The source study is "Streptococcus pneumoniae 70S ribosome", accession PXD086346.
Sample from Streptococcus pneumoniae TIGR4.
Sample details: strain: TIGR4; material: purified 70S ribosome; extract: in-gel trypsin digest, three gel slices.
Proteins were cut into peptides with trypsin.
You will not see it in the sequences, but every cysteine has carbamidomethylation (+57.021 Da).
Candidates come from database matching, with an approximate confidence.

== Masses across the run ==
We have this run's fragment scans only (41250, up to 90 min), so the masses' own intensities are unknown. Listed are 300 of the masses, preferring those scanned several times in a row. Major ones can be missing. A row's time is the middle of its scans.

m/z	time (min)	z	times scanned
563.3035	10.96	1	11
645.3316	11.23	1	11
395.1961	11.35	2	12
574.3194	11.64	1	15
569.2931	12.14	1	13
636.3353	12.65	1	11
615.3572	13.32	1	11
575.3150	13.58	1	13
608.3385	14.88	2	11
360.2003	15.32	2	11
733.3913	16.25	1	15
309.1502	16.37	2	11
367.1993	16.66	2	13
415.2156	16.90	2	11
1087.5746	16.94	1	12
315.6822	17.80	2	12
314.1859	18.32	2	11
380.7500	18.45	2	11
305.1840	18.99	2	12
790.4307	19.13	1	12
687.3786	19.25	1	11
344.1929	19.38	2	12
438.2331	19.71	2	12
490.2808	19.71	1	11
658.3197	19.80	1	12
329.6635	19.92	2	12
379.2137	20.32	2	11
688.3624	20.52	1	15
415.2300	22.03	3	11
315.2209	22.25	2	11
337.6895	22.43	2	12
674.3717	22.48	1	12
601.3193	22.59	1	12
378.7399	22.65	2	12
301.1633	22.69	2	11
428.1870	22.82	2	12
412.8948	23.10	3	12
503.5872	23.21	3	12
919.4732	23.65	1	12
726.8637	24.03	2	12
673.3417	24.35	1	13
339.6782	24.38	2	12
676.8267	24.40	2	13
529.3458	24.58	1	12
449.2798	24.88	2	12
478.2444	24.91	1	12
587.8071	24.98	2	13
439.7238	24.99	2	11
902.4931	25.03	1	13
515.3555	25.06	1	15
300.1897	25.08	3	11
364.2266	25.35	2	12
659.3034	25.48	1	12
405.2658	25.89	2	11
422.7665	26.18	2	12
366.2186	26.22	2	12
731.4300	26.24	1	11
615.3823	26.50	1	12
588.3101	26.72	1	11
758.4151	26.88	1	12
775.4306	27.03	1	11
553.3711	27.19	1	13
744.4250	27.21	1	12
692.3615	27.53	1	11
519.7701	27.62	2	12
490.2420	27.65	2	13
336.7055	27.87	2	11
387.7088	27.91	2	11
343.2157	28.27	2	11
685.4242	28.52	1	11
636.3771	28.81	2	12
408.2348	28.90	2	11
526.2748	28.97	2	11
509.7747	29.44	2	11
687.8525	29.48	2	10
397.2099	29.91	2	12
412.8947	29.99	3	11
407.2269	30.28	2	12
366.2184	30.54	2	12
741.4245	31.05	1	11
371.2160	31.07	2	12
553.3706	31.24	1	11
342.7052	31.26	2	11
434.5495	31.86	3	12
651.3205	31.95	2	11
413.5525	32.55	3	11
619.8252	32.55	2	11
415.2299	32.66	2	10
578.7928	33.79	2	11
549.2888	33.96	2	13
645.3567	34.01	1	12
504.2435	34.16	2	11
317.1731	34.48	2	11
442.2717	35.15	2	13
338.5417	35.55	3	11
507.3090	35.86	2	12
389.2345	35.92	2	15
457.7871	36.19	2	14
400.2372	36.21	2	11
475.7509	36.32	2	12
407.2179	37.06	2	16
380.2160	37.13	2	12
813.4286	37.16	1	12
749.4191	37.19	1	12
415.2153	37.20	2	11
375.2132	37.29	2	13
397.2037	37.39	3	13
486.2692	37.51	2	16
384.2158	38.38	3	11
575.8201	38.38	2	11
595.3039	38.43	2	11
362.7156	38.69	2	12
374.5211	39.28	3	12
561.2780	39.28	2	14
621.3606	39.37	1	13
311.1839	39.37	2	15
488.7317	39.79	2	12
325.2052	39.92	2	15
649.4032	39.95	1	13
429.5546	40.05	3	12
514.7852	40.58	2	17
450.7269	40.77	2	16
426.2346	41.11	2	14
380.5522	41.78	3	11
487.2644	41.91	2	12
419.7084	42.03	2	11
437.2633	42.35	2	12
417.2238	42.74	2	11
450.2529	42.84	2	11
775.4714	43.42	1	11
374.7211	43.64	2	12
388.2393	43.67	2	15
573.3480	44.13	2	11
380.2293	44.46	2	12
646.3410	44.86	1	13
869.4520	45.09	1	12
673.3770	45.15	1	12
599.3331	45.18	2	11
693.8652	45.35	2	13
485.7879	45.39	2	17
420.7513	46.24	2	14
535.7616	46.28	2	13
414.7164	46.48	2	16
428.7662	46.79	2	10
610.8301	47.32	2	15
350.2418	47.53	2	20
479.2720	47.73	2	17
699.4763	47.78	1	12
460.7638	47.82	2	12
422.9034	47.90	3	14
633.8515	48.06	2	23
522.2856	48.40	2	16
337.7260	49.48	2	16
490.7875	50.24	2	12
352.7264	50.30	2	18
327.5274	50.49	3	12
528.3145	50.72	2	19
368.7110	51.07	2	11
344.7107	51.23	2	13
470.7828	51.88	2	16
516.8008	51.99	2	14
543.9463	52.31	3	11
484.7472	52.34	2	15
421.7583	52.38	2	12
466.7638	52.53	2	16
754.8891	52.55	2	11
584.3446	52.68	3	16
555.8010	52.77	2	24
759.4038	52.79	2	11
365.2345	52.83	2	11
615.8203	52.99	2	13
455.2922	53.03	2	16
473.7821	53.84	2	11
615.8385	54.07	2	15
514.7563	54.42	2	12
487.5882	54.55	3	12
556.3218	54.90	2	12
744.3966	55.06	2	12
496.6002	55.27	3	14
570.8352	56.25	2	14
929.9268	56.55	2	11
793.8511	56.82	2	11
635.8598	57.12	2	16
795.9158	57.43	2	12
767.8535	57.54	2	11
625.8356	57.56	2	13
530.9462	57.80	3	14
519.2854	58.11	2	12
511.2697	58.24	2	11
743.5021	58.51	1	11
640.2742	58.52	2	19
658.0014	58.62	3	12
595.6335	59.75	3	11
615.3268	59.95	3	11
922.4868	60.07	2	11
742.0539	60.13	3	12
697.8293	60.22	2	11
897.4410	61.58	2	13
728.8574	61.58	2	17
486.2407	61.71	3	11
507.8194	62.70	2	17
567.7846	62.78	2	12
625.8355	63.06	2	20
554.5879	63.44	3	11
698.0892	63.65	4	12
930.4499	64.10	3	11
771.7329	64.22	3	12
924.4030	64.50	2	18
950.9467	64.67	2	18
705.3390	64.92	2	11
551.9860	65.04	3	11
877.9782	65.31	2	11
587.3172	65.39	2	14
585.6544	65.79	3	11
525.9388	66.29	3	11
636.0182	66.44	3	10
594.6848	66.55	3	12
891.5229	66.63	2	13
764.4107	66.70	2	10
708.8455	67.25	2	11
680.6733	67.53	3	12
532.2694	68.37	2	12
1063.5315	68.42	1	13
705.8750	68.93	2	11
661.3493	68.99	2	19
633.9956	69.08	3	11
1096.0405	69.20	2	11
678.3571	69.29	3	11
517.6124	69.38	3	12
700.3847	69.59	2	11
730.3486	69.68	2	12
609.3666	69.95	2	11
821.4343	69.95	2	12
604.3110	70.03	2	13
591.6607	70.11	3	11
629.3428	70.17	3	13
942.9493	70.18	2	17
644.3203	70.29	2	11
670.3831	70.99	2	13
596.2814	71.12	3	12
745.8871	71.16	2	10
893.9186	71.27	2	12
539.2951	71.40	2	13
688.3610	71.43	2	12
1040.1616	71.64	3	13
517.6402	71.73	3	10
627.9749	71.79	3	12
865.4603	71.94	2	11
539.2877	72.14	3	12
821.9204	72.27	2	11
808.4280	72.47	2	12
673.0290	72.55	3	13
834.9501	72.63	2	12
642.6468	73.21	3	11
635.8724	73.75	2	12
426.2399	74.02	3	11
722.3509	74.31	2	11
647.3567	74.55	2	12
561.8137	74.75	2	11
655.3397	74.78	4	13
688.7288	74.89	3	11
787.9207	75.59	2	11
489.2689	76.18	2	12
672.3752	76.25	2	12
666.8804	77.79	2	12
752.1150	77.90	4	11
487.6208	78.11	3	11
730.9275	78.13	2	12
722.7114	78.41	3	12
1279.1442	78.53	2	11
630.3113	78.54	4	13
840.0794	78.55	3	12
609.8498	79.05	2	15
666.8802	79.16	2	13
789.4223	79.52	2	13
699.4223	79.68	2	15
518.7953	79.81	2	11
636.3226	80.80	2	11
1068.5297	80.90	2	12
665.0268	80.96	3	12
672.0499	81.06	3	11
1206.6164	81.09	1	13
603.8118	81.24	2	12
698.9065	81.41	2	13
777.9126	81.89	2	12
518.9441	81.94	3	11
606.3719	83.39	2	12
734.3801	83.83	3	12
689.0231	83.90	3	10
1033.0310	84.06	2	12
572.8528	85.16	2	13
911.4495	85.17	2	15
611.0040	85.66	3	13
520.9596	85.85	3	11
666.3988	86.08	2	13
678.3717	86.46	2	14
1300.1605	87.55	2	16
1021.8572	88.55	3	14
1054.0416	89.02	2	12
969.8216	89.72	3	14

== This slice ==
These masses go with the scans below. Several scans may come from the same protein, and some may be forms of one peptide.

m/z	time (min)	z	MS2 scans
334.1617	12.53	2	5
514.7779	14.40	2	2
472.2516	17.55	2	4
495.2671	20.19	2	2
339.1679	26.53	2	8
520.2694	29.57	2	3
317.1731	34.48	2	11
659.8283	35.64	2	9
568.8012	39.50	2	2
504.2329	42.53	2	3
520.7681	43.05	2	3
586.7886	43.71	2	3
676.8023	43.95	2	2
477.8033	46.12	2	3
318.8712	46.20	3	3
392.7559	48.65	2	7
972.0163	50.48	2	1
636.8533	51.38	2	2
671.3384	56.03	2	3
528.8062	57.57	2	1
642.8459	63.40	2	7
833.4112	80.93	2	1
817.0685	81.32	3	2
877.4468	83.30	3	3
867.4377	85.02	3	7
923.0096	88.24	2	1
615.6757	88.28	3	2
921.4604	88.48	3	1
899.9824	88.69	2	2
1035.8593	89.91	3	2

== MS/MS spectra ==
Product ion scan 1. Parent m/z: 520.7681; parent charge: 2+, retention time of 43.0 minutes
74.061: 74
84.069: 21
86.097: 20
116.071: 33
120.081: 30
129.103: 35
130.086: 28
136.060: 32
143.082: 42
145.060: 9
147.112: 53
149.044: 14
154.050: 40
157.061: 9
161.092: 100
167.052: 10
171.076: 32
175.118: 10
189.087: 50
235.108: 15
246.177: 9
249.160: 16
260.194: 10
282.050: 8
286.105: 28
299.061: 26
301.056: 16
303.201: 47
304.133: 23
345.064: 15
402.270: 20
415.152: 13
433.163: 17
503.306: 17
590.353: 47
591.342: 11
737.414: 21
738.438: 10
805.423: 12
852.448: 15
Top candidate: TSDFSTVGVK (almost certain)
Protein: Oligopeptide-binding protein AliB (aliB, P0A4G0)
Peak labels:
74.061: 74 (a1)
84.069: 21 (?)
86.097: 20 (?)
116.071: 33 (?)
120.081: 30 (immonium F)
129.103: 35 (y1-H2O)
130.086: 28 (y1-NH3)
136.060: 32 (?)
143.082: 42 (?)
145.060: 9 (?)
147.112: 53 (y1)
149.044: 14 (?)
154.050: 40 (?)
157.061: 9 (?)
161.092: 100 (a2)
167.052: 10 (?)
171.076: 32 (b2-H2O)
175.118: 10 (?)
189.087: 50 (b2)
235.108: 15 (int(FS))
246.177: 9 (y2)
249.160: 16 (?)
260.194: 10 (?)
282.050: 8 (?)
286.105: 28 (b3-H2O)
299.061: 26 (?)
301.056: 16 (?)
303.201: 47 (y3)
304.133: 23 (?)
345.064: 15 (?)
402.270: 20 (y4)
415.152: 13 (?)
433.163: 17 (?)
503.306: 17 (?)
590.353: 47 (y6)
591.342: 11 (?)
737.414: 21 (y7)
738.438: 10 (?)
805.423: 12 (?)
852.448: 15 (y8)

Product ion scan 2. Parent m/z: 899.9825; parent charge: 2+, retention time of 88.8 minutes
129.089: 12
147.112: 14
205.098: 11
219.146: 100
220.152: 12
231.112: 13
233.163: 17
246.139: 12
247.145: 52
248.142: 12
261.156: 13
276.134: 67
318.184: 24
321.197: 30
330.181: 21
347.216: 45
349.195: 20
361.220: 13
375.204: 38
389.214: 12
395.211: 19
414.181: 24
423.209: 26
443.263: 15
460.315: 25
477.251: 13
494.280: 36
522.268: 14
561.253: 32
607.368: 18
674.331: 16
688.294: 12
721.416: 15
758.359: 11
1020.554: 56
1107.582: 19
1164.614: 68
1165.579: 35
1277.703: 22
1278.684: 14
Top candidate: FVAGFIGSPAMNFITVK (almost certain)
Protein: Sugar ABC transporter, ATP-binding protein (msmK, A0A0H2UQW6)
Peak labels:
129.089: 12 (?)
147.112: 14 (y1)
205.098: 11 (int(GF))
219.146: 100 (a2)
220.152: 12 (?)
231.112: 13 (?)
233.163: 17 (?)
246.139: 12 (?)
247.145: 52 (b2)
248.142: 12 (?)
261.156: 13 (?)
276.134: 67 (int(AGF))
318.184: 24 (b3)
321.197: 30 (?)
330.181: 21 (?)
347.216: 45 (?)
349.195: 20 (?)
361.220: 13 (?)
375.204: 38 (b4)
389.214: 12 (?)
395.211: 19 (?)
414.181: 24 (int(PAMN))
423.209: 26 (?)
443.263: 15 (?)
460.315: 25 (y4)
477.251: 13 (?)
494.280: 36 (a5)
522.268: 14 (b5)
561.253: 32 (int(PAMNF))
607.368: 18 (?)
674.331: 16 (int(PAMNFI))
688.294: 12 (?)
721.416: 15 (y6)
758.359: 11 (?)
1020.554: 56 (y9)
1107.582: 19 (y10)
1164.614: 68 (y11)
1165.579: 35 (?)
1277.703: 22 (y12)
1278.684: 14 (?)

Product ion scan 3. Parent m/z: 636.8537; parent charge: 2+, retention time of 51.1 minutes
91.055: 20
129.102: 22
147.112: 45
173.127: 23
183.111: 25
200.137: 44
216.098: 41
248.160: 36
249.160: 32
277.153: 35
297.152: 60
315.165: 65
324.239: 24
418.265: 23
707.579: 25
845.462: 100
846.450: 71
Top candidate: VTNIPMAQVATK (highly likely)
Protein: Carbamoyl phosphate synthase large chain (carB, Q97QE4)
Peak labels:
91.055: 20 (?)
129.102: 22 (y1-H2O)
147.112: 45 (y1)
173.127: 23 (a2)
183.111: 25 (b2-H2O)
200.137: 44 (?)
216.098: 41 (int(TN))
248.160: 36 (y2)
249.160: 32 (?)
277.153: 35 (?)
297.152: 60 (b3-H2O)
315.165: 65 (b3)
324.239: 24 (?)
418.265: 23 (y4)
707.579: 25 (?)
845.462: 100 (y8)
846.450: 71 (?)

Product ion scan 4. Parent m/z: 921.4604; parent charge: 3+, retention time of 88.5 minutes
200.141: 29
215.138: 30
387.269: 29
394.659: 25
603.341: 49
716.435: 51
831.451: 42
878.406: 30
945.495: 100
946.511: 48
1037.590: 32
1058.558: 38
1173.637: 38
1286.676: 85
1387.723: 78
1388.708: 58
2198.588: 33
Top candidate: VLDM[Oxidation]QGGSEITNITNNLNDLSEVIR selected as M+1 (highly likely)
Protein: Sensor histidine protein kinase/phosphatase WalK (walK, Q8DPL8)
Peak labels:
200.141: 29 (?)
215.138: 30 (int(IT))
387.269: 29 (y3)
394.659: 25 (?)
603.341: 49 (y5)
716.435: 51 (y6)
831.451: 42 (y7)
878.406: 30 (?)
945.495: 100 (y8)
946.511: 48 (?)
1037.590: 32 (?)
1058.558: 38 (?)
1173.637: 38 (?)
1286.676: 85 (y11)
1387.723: 78 (y12)
1388.708: 58 (?)
2198.588: 33 (?)

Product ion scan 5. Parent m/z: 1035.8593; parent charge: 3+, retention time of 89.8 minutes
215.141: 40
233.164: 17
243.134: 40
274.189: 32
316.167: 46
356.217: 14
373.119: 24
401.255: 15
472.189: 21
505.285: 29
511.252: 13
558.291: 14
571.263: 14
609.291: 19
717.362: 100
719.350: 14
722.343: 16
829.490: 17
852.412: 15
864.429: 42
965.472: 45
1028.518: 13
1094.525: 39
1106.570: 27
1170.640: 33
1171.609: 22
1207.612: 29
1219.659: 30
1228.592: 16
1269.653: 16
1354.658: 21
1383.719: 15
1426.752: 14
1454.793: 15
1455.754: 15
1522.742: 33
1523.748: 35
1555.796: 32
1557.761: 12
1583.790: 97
Top candidate: ELIFGIRPEDVNAEPAFLETFPDCVVK (highly likely)
Protein: Sugar ABC transporter, ATP-binding protein (msmK, A0A0H2UQW6)
Peak labels:
215.141: 40 (a2)
233.164: 17 (?)
243.134: 40 (b2)
274.189: 32 (?)
316.167: 46 (int(PAF))
356.217: 14 (b3)
373.119: 24 (int(PDC))
401.255: 15 (?)
472.189: 21 (?)
505.285: 29 (y4)
511.252: 13 (?)
558.291: 14 (int(PAFLE))
571.263: 14 (?)
609.291: 19 (?)
717.362: 100 (y6)
719.350: 14 (?)
722.343: 16 (?)
829.490: 17 (b7)
852.412: 15 (?)
864.429: 42 (y7)
965.472: 45 (y8)
1028.518: 13 (?)
1094.525: 39 (y9)
1106.570: 27 (?)
1170.640: 33 (?)
1171.609: 22 (?)
1207.612: 29 (y10)
1219.659: 30 (?)
1228.592: 16 (?)
1269.653: 16 (?)
1354.658: 21 (y11)
1383.719: 15 (b12)
1426.752: 14 (?)
1454.793: 15 (?)
1455.754: 15 (?)
1522.742: 33 (y13)
1523.748: 35 (y13 13C)
1555.796: 32 (?)
1557.761: 12 (?)
1583.790: 97 (b14)

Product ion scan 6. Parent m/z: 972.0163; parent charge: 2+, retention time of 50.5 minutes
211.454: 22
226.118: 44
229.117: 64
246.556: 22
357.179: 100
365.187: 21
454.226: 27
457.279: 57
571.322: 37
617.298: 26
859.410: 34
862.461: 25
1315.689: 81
Top candidate: VEQIGTPQEVYKNPVNK (highly likely)
Protein: Sugar ABC transporter, ATP-binding protein (msmK, A0A0H2UQW6)
Peak labels:
211.454: 22 (?)
226.118: 44 (int(PQ))
229.117: 64 (b2)
246.556: 22 (?)
357.179: 100 (b3)
365.187: 21 (?)
454.226: 27 (?)
457.279: 57 (y4)
571.322: 37 (y5)
617.298: 26 (?)
859.410: 34 (?)
862.461: 25 (y7)
1315.689: 81 (y11)

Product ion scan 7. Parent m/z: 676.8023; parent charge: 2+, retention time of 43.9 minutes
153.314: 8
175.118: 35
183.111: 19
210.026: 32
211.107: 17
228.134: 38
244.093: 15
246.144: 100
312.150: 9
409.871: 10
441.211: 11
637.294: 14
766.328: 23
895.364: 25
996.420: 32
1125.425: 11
Top candidate: LNETEEEFDAR (almost certain)
Protein: Spermidine/putrescine import ATP-binding protein PotA (potA, Q97Q42)
Peak labels:
153.314: 8 (?)
175.118: 35 (y1)
183.111: 19 (?)
210.026: 32 (?)
211.107: 17 (b2-NH3)
228.134: 38 (b2)
244.093: 15 (int(NE))
246.144: 100 (?)
312.150: 9 (?)
409.871: 10 (?)
441.211: 11 (?)
637.294: 14 (y5)
766.328: 23 (y6)
895.364: 25 (y7)
996.420: 32 (y8)
1125.425: 11 (?)

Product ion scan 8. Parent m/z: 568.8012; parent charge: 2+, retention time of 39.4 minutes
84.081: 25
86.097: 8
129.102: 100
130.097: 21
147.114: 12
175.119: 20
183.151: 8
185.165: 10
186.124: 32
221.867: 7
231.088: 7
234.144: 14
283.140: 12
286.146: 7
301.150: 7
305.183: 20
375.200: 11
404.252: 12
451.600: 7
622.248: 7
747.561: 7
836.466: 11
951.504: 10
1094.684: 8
Top candidate: GKDFGEVVASK (almost certain)
Protein: Oligopeptide-binding protein AliB (aliB, P0A4G0)
Peak labels:
84.081: 25 (immonium K-NH3)
86.097: 8 (?)
129.102: 100 (y1-H2O)
130.097: 21 (?)
147.114: 12 (y1)
175.119: 20 (?)
183.151: 8 (?)
185.165: 10 (?)
186.124: 32 (b2)
221.867: 7 (?)
231.088: 7 (?)
234.144: 14 (y2)
283.140: 12 (b3-H2O)
286.146: 7 (?)
301.150: 7 (b3)
305.183: 20 (y3)
375.200: 11 (?)
404.252: 12 (y4)
451.600: 7 (?)
622.248: 7 (?)
747.561: 7 (?)
836.466: 11 (y8)
951.504: 10 (?)
1094.684: 8 (?)

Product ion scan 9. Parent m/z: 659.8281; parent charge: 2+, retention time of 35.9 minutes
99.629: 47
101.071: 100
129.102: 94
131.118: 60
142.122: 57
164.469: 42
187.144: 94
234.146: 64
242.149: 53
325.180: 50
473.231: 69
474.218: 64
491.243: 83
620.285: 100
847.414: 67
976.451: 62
Top candidate: LTQENLEQESK (almost certain)
Protein: Sensor histidine protein kinase/phosphatase WalK (walK, Q8DPL8)
Peak labels:
99.629: 47 (?)
101.071: 100 (immonium Q)
129.102: 94 (y1-H2O)
131.118: 60 (?)
142.122: 57 (?)
164.469: 42 (?)
187.144: 94 (a2)
234.146: 64 (y2)
242.149: 53 (?)
325.180: 50 (?)
473.231: 69 (y4-H2O)
474.218: 64 (y4-NH3)
491.243: 83 (y4)
620.285: 100 (y5)
847.414: 67 (y7)
976.451: 62 (y8)

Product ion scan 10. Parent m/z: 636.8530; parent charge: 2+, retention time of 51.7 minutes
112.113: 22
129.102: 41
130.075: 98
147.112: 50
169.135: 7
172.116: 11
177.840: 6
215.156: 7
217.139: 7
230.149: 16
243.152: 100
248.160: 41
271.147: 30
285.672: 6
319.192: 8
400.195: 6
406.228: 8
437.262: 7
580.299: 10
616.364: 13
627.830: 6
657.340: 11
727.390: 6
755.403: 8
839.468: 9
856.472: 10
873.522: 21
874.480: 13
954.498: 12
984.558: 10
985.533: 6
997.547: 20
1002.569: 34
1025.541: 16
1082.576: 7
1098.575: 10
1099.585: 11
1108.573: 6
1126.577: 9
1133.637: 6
Top candidate: VTNIPMAQVATK (about even)
Protein: Carbamoyl phosphate synthase large chain (carB, Q97QE4), if the peptide is right
Peak labels:
112.113: 22 (?)
129.102: 41 (y1-H2O)
130.075: 98 (?)
147.112: 50 (y1)
169.135: 7 (?)
172.116: 11 (?)
177.840: 6 (?)
215.156: 7 (?)
217.139: 7 (?)
230.149: 16 (y2-H2O)
243.152: 100 (?)
248.160: 41 (y2)
271.147: 30 (?)
285.672: 6 (?)
319.192: 8 (y3)
400.195: 6 (?)
406.228: 8 (?)
437.262: 7 (?)
580.299: 10 (?)
616.364: 13 (?)
627.830: 6 (?)
657.340: 11 (?)
727.390: 6 (b7)
755.403: 8 (?)
839.468: 9 (?)
856.472: 10 (?)
873.522: 21 (?)
874.480: 13 (?)
954.498: 12 (b9)
984.558: 10 (?)
985.533: 6 (?)
997.547: 20 (a10)
1002.569: 34 (?)
1025.541: 16 (b10)
1082.576: 7 (?)
1098.575: 10 (?)
1099.585: 11 (?)
1108.573: 6 (b11-H2O)
1126.577: 9 (b11)
1133.637: 6 (?)

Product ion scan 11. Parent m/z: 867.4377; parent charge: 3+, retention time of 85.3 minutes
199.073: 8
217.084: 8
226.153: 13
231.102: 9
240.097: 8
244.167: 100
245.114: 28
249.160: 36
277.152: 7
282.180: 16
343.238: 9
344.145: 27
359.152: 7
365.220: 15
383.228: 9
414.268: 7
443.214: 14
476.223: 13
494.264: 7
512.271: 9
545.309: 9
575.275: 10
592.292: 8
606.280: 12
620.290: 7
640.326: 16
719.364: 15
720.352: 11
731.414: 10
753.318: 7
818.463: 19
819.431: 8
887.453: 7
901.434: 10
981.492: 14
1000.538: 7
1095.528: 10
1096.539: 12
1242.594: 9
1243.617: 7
Top candidate: no reliable match

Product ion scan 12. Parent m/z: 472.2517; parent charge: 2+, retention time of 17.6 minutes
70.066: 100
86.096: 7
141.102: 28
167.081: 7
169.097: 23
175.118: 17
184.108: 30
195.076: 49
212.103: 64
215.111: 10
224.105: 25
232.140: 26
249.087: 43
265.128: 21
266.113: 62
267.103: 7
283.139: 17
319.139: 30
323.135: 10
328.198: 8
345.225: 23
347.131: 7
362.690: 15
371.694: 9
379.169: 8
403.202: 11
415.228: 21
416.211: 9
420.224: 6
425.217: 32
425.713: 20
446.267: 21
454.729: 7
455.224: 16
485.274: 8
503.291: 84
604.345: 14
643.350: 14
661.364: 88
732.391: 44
Top candidate: NPAGTGTIGR (almost certain)
Protein: Sugar ABC transporter, ATP-binding protein (msmK, A0A0H2UQW6)
Peak labels:
70.066: 100 (immonium P)
86.096: 7 (immonium L/I)
141.102: 28 (int(PA-CO))
167.081: 7 (?)
169.097: 23 (int(PA))
175.118: 17 (y1)
184.108: 30 (a2)
195.076: 49 (b2-NH3)
212.103: 64 (b2)
215.111: 10 (y2-NH3)
224.105: 25 (?)
232.140: 26 (y2)
249.087: 43 (?)
265.128: 21 (b3-H2O)
266.113: 62 (b3-NH3)
267.103: 7 (?)
283.139: 17 (b3)
319.139: 30 (?)
323.135: 10 (b4-NH3)
328.198: 8 (y3-NH3)
345.225: 23 (y3)
347.131: 7 (?)
362.690: 15 (?)
371.694: 9 (?)
379.169: 8 (?)
403.202: 11 (?)
415.228: 21 (y9 2+)
416.211: 9 (?)
420.224: 6 (?)
425.217: 32 (?)
425.713: 20 (?)
446.267: 21 (y4)
454.729: 7 (?)
455.224: 16 (?)
485.274: 8 (y5-H2O)
503.291: 84 (y5)
604.345: 14 (y6)
643.350: 14 (y7-H2O)
661.364: 88 (y7)
732.391: 44 (y8)

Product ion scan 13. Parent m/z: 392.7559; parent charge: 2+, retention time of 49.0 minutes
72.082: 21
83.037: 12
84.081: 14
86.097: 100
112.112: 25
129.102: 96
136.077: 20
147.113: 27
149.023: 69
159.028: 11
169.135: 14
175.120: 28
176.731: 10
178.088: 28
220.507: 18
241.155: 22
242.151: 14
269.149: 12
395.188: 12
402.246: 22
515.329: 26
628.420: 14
Top candidate: unidentified

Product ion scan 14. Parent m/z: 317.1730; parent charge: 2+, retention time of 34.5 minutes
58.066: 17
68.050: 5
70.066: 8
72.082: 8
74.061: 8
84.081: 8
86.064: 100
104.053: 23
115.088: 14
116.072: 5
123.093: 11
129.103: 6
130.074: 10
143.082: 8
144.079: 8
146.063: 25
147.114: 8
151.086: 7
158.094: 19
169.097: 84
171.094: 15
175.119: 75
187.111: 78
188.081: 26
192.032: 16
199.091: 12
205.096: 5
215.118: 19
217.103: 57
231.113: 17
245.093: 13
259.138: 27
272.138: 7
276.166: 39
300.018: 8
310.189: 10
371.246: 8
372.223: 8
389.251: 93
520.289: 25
Top candidate: not identified

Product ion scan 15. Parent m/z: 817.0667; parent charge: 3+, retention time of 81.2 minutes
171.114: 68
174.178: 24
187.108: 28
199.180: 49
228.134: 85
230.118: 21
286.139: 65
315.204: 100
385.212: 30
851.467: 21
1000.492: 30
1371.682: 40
Top candidate: AVGLDVYTQMLEEANKEQDPAK (about even)
Protein: Oligopeptide-binding protein AliB (aliB, P0A4G0), if the peptide is right
Peak labels:
171.114: 68 (b2)
174.178: 24 (?)
187.108: 28 (?)
199.180: 49 (?)
228.134: 85 (b3)
230.118: 21 (?)
286.139: 65 (int(GLD))
315.204: 100 (y3)
385.212: 30 (int(VGLD))
851.467: 21 (?)
1000.492: 30 (?)
1371.682: 40 (y12)

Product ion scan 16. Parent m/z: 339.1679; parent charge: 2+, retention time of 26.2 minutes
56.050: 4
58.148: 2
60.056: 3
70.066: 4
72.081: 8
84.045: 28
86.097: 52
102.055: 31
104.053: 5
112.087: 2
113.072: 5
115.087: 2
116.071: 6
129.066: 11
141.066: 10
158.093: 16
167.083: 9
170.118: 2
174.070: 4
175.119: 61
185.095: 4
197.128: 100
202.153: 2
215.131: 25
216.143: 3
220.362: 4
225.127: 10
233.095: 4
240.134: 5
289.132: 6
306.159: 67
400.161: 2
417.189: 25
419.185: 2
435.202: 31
Top candidate: unassigned

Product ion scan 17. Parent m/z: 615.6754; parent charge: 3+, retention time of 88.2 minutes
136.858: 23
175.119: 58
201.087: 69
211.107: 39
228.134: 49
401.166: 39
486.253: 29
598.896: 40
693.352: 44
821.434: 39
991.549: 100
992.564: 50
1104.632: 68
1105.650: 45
Top candidate: VQEAAEILGLKEFLER (highly likely)
Protein: Sugar ABC transporter, ATP-binding protein (msmK, A0A0H2UQW6)
Peak labels:
136.858: 23 (?)
175.119: 58 (y1)
201.087: 69 (int(EA))
211.107: 39 (b2-NH3)
228.134: 49 (b2)
401.166: 39 (int(EAAE))
486.253: 29 (?)
598.896: 40 (?)
693.352: 44 (y5)
821.434: 39 (?)
991.549: 100 (y8)
992.564: 50 (?)
1104.632: 68 (y9)
1105.650: 45 (?)

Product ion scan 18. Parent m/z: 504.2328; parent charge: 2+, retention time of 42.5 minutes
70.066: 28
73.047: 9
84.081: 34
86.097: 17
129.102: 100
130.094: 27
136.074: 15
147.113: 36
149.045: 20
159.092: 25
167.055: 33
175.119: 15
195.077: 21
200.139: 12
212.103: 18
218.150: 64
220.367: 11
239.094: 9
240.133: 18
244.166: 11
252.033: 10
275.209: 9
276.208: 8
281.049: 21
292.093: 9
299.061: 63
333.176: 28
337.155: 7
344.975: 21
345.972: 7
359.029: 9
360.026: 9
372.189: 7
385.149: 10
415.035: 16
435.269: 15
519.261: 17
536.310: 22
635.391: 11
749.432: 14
Top candidate: NPNYWDAK (almost certain)
Protein: Oligopeptide-binding protein AliB (aliB, P0A4G0)
Peak labels:
70.066: 28 (immonium P)
73.047: 9 (?)
84.081: 34 (immonium K-NH3)
86.097: 17 (?)
129.102: 100 (y1-H2O)
130.094: 27 (?)
136.074: 15 (immonium Y)
147.113: 36 (y1)
149.045: 20 (?)
159.092: 25 (immonium W)
167.055: 33 (?)
175.119: 15 (?)
195.077: 21 (b2-NH3)
200.139: 12 (y2-H2O)
212.103: 18 (b2)
218.150: 64 (y2)
220.367: 11 (?)
239.094: 9 (?)
240.133: 18 (?)
244.166: 11 (?)
252.033: 10 (?)
275.209: 9 (?)
276.208: 8 (?)
281.049: 21 (?)
292.093: 9 (?)
299.061: 63 (?)
333.176: 28 (y3)
337.155: 7 (?)
344.975: 21 (?)
345.972: 7 (?)
359.029: 9 (?)
360.026: 9 (?)
372.189: 7 (?)
385.149: 10 (?)
415.035: 16 (?)
435.269: 15 (?)
519.261: 17 (y4)
536.310: 22 (?)
635.391: 11 (?)
749.432: 14 (?)
Another precursor seems to contribute: EKNVTFIR/2 at m/z 503.79, with 175.119 y1, 372.189 b3, 435.269 y3, 635.391 y5, 749.432 y6

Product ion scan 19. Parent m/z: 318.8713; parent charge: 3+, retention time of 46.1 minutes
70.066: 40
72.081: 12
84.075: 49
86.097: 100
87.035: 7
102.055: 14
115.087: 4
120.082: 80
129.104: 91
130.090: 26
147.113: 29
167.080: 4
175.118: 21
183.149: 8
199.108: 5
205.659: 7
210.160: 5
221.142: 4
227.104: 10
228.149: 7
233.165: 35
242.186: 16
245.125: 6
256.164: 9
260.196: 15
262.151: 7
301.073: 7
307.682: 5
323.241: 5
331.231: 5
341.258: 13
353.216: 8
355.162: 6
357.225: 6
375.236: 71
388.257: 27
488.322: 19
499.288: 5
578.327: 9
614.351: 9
Top candidate: LKVPEGALK (almost certain)
Protein: Sugar ABC transporter, ATP-binding protein (msmK, A0A0H2UQW6)
Peak labels:
70.066: 40 (immonium P)
72.081: 12 (immonium V)
84.075: 49 (?)
86.097: 100 (immonium L/I)
87.035: 7 (?)
102.055: 14 (immonium E)
115.087: 4 (?)
120.082: 80 (?)
129.104: 91 (y1-H2O)
130.090: 26 (?)
147.113: 29 (y1)
167.080: 4 (?)
175.118: 21 (?)
183.149: 8 (?)
199.108: 5 (?)
205.659: 7 (?)
210.160: 5 (?)
221.142: 4 (?)
227.104: 10 (?)
228.149: 7 (?)
233.165: 35 (?)
242.186: 16 (b2)
245.125: 6 (?)
256.164: 9 (?)
260.196: 15 (y2)
262.151: 7 (?)
301.073: 7 (?)
307.682: 5 (y6 2+)
323.241: 5 (b3-H2O)
331.231: 5 (y3)
341.258: 13 (b3)
353.216: 8 (?)
355.162: 6 (int(PEGA))
357.225: 6 (?)
375.236: 71 (?)
388.257: 27 (y4)
488.322: 19 (?)
499.288: 5 (y5-H2O)
578.327: 9 (?)
614.351: 9 (y6)

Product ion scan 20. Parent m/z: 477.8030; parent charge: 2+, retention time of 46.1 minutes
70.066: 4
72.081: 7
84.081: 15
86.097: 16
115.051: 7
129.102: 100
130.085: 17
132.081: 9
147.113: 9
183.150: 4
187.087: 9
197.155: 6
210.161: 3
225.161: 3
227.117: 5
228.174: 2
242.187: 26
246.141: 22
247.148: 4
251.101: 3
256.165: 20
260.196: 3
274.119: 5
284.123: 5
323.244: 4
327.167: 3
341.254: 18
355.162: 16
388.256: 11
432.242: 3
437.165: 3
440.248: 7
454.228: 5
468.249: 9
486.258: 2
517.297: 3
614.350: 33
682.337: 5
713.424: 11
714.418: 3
The same neutral mass as scan 19, in a different charge state and at about the same time. The peaks in common include scan 19's b2, b3, y1, y2, y4 and y6.
Top candidate: LKVPEGALK (almost certain)
Protein: Sugar ABC transporter, ATP-binding protein (msmK, A0A0H2UQW6)
Peak labels:
70.066: 4 (immonium P)
72.081: 7 (immonium V)
84.081: 15 (immonium K-NH3)
86.097: 16 (immonium L/I)
115.051: 7 (?)
129.102: 100 (y1-H2O)
130.085: 17 (y1-NH3)
132.081: 9 (?)
147.113: 9 (y1)
183.150: 4 (?)
187.087: 9 (?)
197.155: 6 (?)
210.161: 3 (?)
225.161: 3 (b2-NH3)
227.117: 5 (?)
228.174: 2 (?)
242.187: 26 (b2)
246.141: 22 (?)
247.148: 4 (?)
251.101: 3 (?)
256.165: 20 (?)
260.196: 3 (y2)
274.119: 5 (?)
284.123: 5 (int(PEG))
323.244: 4 (b3-H2O)
327.167: 3 (?)
341.254: 18 (b3)
355.162: 16 (int(PEGA))
388.256: 11 (y4)
432.242: 3 (?)
437.165: 3 (?)
440.248: 7 (?)
454.228: 5 (?)
468.249: 9 (int(PEGAL))
486.258: 2 (?)
517.297: 3 (y5)
614.350: 33 (y6)
682.337: 5 (?)
713.424: 11 (y7)
714.418: 3 (?)

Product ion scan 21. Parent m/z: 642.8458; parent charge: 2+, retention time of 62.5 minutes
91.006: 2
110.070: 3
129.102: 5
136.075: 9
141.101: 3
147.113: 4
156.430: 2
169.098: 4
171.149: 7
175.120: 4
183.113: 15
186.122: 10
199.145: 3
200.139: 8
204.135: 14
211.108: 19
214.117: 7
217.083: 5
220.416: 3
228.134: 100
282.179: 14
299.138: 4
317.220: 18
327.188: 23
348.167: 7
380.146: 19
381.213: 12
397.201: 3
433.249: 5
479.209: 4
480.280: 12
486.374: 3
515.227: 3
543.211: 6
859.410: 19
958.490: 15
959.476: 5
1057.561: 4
Top candidate: LNVVSEYYLGK (almost certain)
Protein: 2,3-bisphosphoglycerate-dependent phosphoglycerate mutase (gpmA, P0A3Y3)
Peak labels:
91.006: 2 (?)
110.070: 3 (?)
129.102: 5 (y1-H2O)
136.075: 9 (immonium Y)
141.101: 3 (?)
147.113: 4 (y1)
156.430: 2 (?)
169.098: 4 (?)
171.149: 7 (int(VV-CO))
175.120: 4 (?)
183.113: 15 (?)
186.122: 10 (y2-H2O)
199.145: 3 (int(VV))
200.139: 8 (a2)
204.135: 14 (y2)
211.108: 19 (b2-NH3)
214.117: 7 (int(NV))
217.083: 5 (int(SE))
220.416: 3 (?)
228.134: 100 (b2)
282.179: 14 (?)
299.138: 4 (?)
317.220: 18 (y3)
327.188: 23 (?)
348.167: 7 (?)
380.146: 19 (int(SEY))
381.213: 12 (?)
397.201: 3 (?)
433.249: 5 (?)
479.209: 4 (?)
480.280: 12 (y4)
486.374: 3 (?)
515.227: 3 (?)
543.211: 6 (int(SEYY))
859.410: 19 (?)
958.490: 15 (y8)
959.476: 5 (?)
1057.561: 4 (y9)

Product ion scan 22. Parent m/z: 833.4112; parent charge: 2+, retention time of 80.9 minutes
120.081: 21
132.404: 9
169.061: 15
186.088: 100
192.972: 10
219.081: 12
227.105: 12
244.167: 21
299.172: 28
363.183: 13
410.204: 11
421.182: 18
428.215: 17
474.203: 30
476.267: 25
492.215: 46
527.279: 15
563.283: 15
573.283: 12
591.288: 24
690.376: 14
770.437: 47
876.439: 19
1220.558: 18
Top candidate: ANLFTGWADVDLSEK (almost certain)
Protein: 2,3-bisphosphoglycerate-dependent phosphoglycerate mutase (gpmA, P0A3Y3)
Peak labels:
120.081: 21 (immonium F)
132.404: 9 (?)
169.061: 15 (b2-NH3)
186.088: 100 (b2)
192.972: 10 (?)
219.081: 12 (?)
227.105: 12 (?)
244.167: 21 (?)
299.172: 28 (b3)
363.183: 13 (y3)
410.204: 11 (?)
421.182: 18 (?)
428.215: 17 (?)
474.203: 30 (?)
476.267: 25 (y4)
492.215: 46 (?)
527.279: 15 (?)
563.283: 15 (?)
573.283: 12 (y5-H2O)
591.288: 24 (y5)
690.376: 14 (y6)
770.437: 47 (?)
876.439: 19 (y8)
1220.558: 18 (y11)

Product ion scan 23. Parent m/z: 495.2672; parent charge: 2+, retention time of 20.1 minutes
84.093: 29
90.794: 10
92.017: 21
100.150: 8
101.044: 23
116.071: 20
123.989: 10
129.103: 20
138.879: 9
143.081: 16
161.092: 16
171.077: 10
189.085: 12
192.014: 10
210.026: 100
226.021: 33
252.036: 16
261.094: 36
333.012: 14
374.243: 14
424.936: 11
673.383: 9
Top candidate: STQEAVLNK (highly likely)
Protein: Oligopeptide-binding protein AliB (aliB, P0A4G0)
Peak labels:
84.093: 29 (?)
90.794: 10 (?)
92.017: 21 (?)
100.150: 8 (?)
101.044: 23 (?)
116.071: 20 (?)
123.989: 10 (?)
129.103: 20 (y1-H2O)
138.879: 9 (?)
143.081: 16 (?)
161.092: 16 (a2)
171.077: 10 (b2-H2O)
189.085: 12 (b2)
192.014: 10 (?)
210.026: 100 (?)
226.021: 33 (?)
252.036: 16 (?)
261.094: 36 (?)
333.012: 14 (?)
374.243: 14 (y3)
424.936: 11 (?)
673.383: 9 (y6)

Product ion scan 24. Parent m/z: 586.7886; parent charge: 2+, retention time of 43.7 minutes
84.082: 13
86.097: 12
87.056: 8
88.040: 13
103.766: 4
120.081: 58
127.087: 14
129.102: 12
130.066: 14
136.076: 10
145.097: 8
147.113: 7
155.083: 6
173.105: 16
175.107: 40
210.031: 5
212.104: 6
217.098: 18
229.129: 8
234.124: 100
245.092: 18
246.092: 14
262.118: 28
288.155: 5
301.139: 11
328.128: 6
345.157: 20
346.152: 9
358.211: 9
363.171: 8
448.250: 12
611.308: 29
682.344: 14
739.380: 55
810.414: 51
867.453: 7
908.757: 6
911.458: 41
Top candidate: NFTAGAYTTAR (almost certain)
Protein: Oligopeptide-binding protein AliB (aliB, P0A4G0)
Peak labels:
84.082: 13 (?)
86.097: 12 (?)
87.056: 8 (a1)
88.040: 13 (?)
103.766: 4 (?)
120.081: 58 (immonium F)
127.087: 14 (?)
129.102: 12 (?)
130.066: 14 (?)
136.076: 10 (immonium Y)
145.097: 8 (?)
147.113: 7 (?)
155.083: 6 (?)
173.105: 16 (?)
175.107: 40 (?)
210.031: 5 (?)
212.104: 6 (?)
217.098: 18 (?)
229.129: 8 (y2-NH3)
234.124: 100 (a2)
245.092: 18 (b2-NH3)
246.092: 14 (?)
262.118: 28 (b2)
288.155: 5 (?)
301.139: 11 (?)
328.128: 6 (?)
345.157: 20 (b3-H2O)
346.152: 9 (?)
358.211: 9 (?)
363.171: 8 (b3)
448.250: 12 (y4)
611.308: 29 (y5)
682.344: 14 (y6)
739.380: 55 (y7)
810.414: 51 (y8)
867.453: 7 (?)
908.757: 6 (?)
911.458: 41 (y9)

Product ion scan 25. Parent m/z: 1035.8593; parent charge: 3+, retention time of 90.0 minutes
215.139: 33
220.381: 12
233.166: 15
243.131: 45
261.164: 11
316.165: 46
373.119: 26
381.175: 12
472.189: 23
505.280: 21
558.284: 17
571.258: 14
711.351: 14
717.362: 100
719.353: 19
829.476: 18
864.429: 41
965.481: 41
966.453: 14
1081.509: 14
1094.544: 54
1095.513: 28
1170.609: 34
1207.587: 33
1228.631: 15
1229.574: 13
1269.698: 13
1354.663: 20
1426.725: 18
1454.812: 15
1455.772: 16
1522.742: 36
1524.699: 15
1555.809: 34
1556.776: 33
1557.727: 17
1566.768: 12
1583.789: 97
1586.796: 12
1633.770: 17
The same precursor as scan 5 and at about the same time. The peaks in common include that scan's b14, y4, y6, y7, y8, y10, y11 and y13.
Top candidate: ELIFGIRPEDVNAEPAFLETFPDCVVK (highly likely)
Protein: Sugar ABC transporter, ATP-binding protein (msmK, A0A0H2UQW6)
Peak labels:
215.139: 33 (a2)
220.381: 12 (?)
233.166: 15 (?)
243.131: 45 (b2)
261.164: 11 (?)
316.165: 46 (int(PAF))
373.119: 26 (int(PDC))
381.175: 12 (?)
472.189: 23 (?)
505.280: 21 (y4)
558.284: 17 (?)
571.258: 14 (?)
711.351: 14 (?)
717.362: 100 (y6)
719.353: 19 (?)
829.476: 18 (b7)
864.429: 41 (y7)
965.481: 41 (y8)
966.453: 14 (?)
1081.509: 14 (y19-H2O 2+)
1094.544: 54 (?)
1095.513: 28 (?)
1170.609: 34 (b10)
1207.587: 33 (y10)
1228.631: 15 (?)
1229.574: 13 (?)
1269.698: 13 (b11)
1354.663: 20 (y11)
1426.725: 18 (?)
1454.812: 15 (?)
1455.772: 16 (?)
1522.742: 36 (y13)
1524.699: 15 (?)
1555.809: 34 (a14)
1556.776: 33 (?)
1557.727: 17 (?)
1566.768: 12 (b14-NH3)
1583.789: 97 (b14)
1586.796: 12 (?)
1633.770: 17 (y14-H2O)

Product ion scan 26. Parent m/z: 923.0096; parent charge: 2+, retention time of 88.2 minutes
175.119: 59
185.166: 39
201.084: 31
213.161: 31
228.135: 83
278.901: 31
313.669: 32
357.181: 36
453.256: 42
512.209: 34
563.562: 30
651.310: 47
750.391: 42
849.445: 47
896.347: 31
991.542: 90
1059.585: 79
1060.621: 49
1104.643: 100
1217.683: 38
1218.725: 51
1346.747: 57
Same neutral mass as scan 17, at another charge and at about the same time. Recurring here: scan 17's b2, y1, y8 and y9.
Top candidate: VQEAAEILGLKEFLER (highly likely)
Protein: Sugar ABC transporter, ATP-binding protein (msmK, A0A0H2UQW6)
Peak labels:
175.119: 59 (y1)
185.166: 39 (?)
201.084: 31 (?)
213.161: 31 (?)
228.135: 83 (b2)
278.901: 31 (?)
313.669: 32 (?)
357.181: 36 (b3)
453.256: 42 (?)
512.209: 34 (?)
563.562: 30 (?)
651.310: 47 (?)
750.391: 42 (?)
849.445: 47 (?)
896.347: 31 (?)
991.542: 90 (y8)
1059.585: 79 (?)
1060.621: 49 (?)
1104.643: 100 (y9)
1217.683: 38 (?)
1218.725: 51 (?)
1346.747: 57 (y11)

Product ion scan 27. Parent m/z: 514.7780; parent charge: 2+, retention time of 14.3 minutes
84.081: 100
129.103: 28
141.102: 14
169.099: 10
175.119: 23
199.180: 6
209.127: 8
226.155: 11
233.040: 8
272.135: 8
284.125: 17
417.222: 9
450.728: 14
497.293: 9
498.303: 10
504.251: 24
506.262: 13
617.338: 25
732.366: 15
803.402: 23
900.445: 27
Top candidate: KPADLSGGQR (almost certain)
Protein: Sugar ABC transporter, ATP-binding protein (msmK, A0A0H2UQW6)
Peak labels:
84.081: 100 (immonium K-NH3)
129.103: 28 (?)
141.102: 14 (int(PA-CO))
169.099: 10 (int(PA))
175.119: 23 (y1)
199.180: 6 (?)
209.127: 8 (b2-NH3)
226.155: 11 (b2)
233.040: 8 (?)
272.135: 8 (?)
284.125: 17 (int(PAD))
417.222: 9 (y4)
450.728: 14 (y9 2+)
497.293: 9 (?)
498.303: 10 (?)
504.251: 24 (y5)
506.262: 13 (p-NH3 2+)
617.338: 25 (y6)
732.366: 15 (y7)
803.402: 23 (y8)
900.445: 27 (?)

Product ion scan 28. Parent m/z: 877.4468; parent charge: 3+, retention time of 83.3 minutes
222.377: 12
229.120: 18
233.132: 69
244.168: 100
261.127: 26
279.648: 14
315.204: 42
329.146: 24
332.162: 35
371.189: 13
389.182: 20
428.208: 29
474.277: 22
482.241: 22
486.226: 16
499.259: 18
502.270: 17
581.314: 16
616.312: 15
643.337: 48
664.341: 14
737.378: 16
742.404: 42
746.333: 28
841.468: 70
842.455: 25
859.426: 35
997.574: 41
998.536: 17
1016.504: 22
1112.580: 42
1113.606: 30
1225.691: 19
Top candidate: M[Oxidation]IAGLEDITEGTASIDGVVVNDVAPK (almost certain)
Protein: Sugar ABC transporter, ATP-binding protein (msmK, A0A0H2UQW6)
Peak labels:
222.377: 12 (?)
229.120: 18 (?)
233.132: 69 (a2)
244.168: 100 (y2)
261.127: 26 (b2)
279.648: 14 (?)
315.204: 42 (y3)
329.146: 24 (int(VND))
332.162: 35 (b3)
371.189: 13 (int(AGLE))
389.182: 20 (b4)
428.208: 29 (?)
474.277: 22 (?)
482.241: 22 (?)
486.226: 16 (?)
499.259: 18 (?)
502.270: 17 (b5)
581.314: 16 (?)
616.312: 15 (?)
643.337: 48 (y6)
664.341: 14 (?)
737.378: 16 (?)
742.404: 42 (y7)
746.333: 28 (b7)
841.468: 70 (y8)
842.455: 25 (?)
859.426: 35 (b8)
997.574: 41 (y10)
998.536: 17 (?)
1016.504: 22 (?)
1112.580: 42 (y11)
1113.606: 30 (?)
1225.691: 19 (y12)

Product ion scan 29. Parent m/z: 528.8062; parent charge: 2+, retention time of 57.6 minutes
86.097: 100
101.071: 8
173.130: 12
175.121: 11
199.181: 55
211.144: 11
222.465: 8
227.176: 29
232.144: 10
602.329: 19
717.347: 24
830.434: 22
Top candidate: ILIDQIEGR (more likely than not); LIEVSKDPR (less likely); LIDISKDPR (less likely)
Different peptides fit this precursor.
Protein: Sugar binding transcriptional regulator RegR (regR, A0A0H2UND7), if the peptide is right
Peak labels (first sequence):
86.097: 100 (immonium L/I)
101.071: 8 (immonium Q)
173.130: 12 (?)
175.121: 11 (y1)
199.181: 55 (a2)
211.144: 11 (?)
222.465: 8 (?)
227.176: 29 (b2)
232.144: 10 (y2)
602.329: 19 (y5)
717.347: 24 (y6)
830.434: 22 (y7)

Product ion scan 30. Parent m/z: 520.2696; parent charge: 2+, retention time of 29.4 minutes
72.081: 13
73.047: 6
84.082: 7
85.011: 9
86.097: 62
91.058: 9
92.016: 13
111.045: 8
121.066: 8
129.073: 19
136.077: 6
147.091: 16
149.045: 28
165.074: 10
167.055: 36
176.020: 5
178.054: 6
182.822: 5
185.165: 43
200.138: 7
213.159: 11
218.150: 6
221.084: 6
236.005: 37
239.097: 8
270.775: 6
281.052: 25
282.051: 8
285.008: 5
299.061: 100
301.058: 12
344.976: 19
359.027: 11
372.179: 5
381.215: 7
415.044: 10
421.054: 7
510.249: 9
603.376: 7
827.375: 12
Top candidate: IVTTDEYAK (almost certain)
Protein: Oligopeptide-binding protein AliB (aliB, P0A4G0)
Peak labels:
72.081: 13 (immonium V)
73.047: 6 (?)
84.082: 7 (immonium K-NH3)
85.011: 9 (?)
86.097: 62 (immonium L/I)
91.058: 9 (?)
92.016: 13 (?)
111.045: 8 (?)
121.066: 8 (?)
129.073: 19 (?)
136.077: 6 (immonium Y)
147.091: 16 (?)
149.045: 28 (?)
165.074: 10 (?)
167.055: 36 (?)
176.020: 5 (?)
178.054: 6 (?)
182.822: 5 (?)
185.165: 43 (a2)
200.138: 7 (y2-H2O)
213.159: 11 (b2)
218.150: 6 (y2)
221.084: 6 (?)
236.005: 37 (?)
239.097: 8 (?)
270.775: 6 (?)
281.052: 25 (?)
282.051: 8 (?)
285.008: 5 (?)
299.061: 100 (?)
301.058: 12 (?)
344.976: 19 (?)
359.027: 11 (?)
372.179: 5 (?)
381.215: 7 (y3)
415.044: 10 (?)
421.054: 7 (?)
510.249: 9 (y4)
603.376: 7 (?)
827.375: 12 (y7)

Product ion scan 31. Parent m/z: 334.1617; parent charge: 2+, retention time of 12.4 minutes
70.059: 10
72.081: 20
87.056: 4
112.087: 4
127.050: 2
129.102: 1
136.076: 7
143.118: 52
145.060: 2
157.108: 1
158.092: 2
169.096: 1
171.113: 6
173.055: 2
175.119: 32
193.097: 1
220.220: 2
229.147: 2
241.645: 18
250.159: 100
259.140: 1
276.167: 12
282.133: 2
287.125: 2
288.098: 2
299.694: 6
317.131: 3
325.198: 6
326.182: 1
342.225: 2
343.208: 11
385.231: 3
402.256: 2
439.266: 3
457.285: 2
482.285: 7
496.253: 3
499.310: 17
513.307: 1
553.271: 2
Top candidate: not identified

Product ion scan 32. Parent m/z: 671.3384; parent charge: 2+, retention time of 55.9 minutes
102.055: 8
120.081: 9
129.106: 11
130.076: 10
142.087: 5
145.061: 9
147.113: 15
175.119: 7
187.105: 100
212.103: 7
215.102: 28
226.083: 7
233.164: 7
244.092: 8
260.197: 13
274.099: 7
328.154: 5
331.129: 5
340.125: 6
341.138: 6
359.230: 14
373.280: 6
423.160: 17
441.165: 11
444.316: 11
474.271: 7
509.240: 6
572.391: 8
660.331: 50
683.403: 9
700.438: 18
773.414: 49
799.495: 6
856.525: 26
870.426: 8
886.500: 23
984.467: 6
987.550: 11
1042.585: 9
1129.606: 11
Top candidate: LFPNSSSYEGIK (highly likely)
Protein: Oligopeptide-binding protein AliB (aliB, P0A4G0)
Peak labels:
102.055: 8 (immonium E)
120.081: 9 (immonium F)
129.106: 11 (?)
130.076: 10 (?)
142.087: 5 (?)
145.061: 9 (?)
147.113: 15 (y1)
175.119: 7 (?)
187.105: 100 (?)
212.103: 7 (?)
215.102: 28 (?)
226.083: 7 (?)
233.164: 7 (a2)
244.092: 8 (?)
260.197: 13 (y2)
274.099: 7 (?)
328.154: 5 (?)
331.129: 5 (?)
340.125: 6 (?)
341.138: 6 (?)
359.230: 14 (?)
373.280: 6 (?)
423.160: 17 (?)
441.165: 11 (?)
444.316: 11 (?)
474.271: 7 (?)
509.240: 6 (?)
572.391: 8 (?)
660.331: 50 (?)
683.403: 9 (?)
700.438: 18 (?)
773.414: 49 (?)
799.495: 6 (?)
856.525: 26 (?)
870.426: 8 (y8)
886.500: 23 (?)
984.467: 6 (y9)
987.550: 11 (?)
1042.585: 9 (?)
1129.606: 11 (?)

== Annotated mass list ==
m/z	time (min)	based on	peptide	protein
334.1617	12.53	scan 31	no label	-
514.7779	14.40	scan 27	KPADLSGGQR	msmK
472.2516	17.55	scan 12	NPAGTGTIGR	msmK
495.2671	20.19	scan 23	STQEAVLNK	aliB
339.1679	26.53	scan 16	no label	-
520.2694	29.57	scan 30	IVTTDEYAK	aliB
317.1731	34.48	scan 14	no label	-
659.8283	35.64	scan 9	LTQENLEQESK	walK
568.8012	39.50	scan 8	GKDFGEVVASK	aliB
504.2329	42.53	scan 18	NPNYWDAK	aliB
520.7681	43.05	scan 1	TSDFSTVGVK	aliB
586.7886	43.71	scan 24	NFTAGAYTTAR	aliB
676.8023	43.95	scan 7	LNETEEEFDAR	potA
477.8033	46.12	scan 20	LKVPEGALK	msmK
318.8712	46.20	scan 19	LKVPEGALK	msmK
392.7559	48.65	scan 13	no label	-
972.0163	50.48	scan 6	VEQIGTPQEVYKNPVNK	msmK
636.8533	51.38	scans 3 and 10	VTNIPMAQVATK	carB
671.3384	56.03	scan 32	LFPNSSSYEGIK	aliB
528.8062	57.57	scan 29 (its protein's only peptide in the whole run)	ILIDQIEGR (uncertain)	regR, if the peptide is right (rests on one peptide)
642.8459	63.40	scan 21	LNVVSEYYLGK	gpmA
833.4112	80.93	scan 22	ANLFTGWADVDLSEK	gpmA
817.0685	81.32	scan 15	AVGLDVYTQMLEEANKEQDPAK (uncertain)	aliB, if the peptide is right
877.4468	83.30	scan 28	M[Oxidation]IAGLEDITEGTASIDGVVVNDVAPK	msmK
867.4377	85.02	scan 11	no label	-
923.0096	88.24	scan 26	VQEAAEILGLKEFLER	msmK
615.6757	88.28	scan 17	VQEAAEILGLKEFLER	msmK
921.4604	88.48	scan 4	VLDM[Oxidation]QGGSEITNITNNLNDLSEVIR selected as M+1	walK
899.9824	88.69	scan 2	FVAGFIGSPAMNFITVK	msmK
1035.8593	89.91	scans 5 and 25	ELIFGIRPEDVNAEPAFLETFPDCVVK	msmK

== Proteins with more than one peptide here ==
- Scans 1, 8, 18, 23, 24, 30 and 32: 7 peptides of Oligopeptide-binding protein AliB (aliB, P0A4G0). These scans cover residues 152-161, 233-240, 263-285, 326-334, 377-387 and 619-627 of its 652 residues. Scan 15 may belong here too.
- Scans 2, 5, 6, 12, 17, 19, 20, 25, 26, 27 and 28: 8 peptides of Sugar ABC transporter, ATP-binding protein (msmK, A0A0H2UQW6). These scans cover residues 50-75, 116-141, 214-257, 270-278 and 289-315 of its 376 residues.
- Scans 4 and 9: 2 peptides of Sensor histidine protein kinase/phosphatase WalK (walK, Q8DPL8). These scans cover residues 59-94 of its 449 residues.
- Scans 21 and 22: 2 peptides of 2,3-bisphosphoglycerate-dependent phosphoglycerate mutase (gpmA, P0A3Y3). These scans cover residues 17-31 and 220-230 of its 230 residues.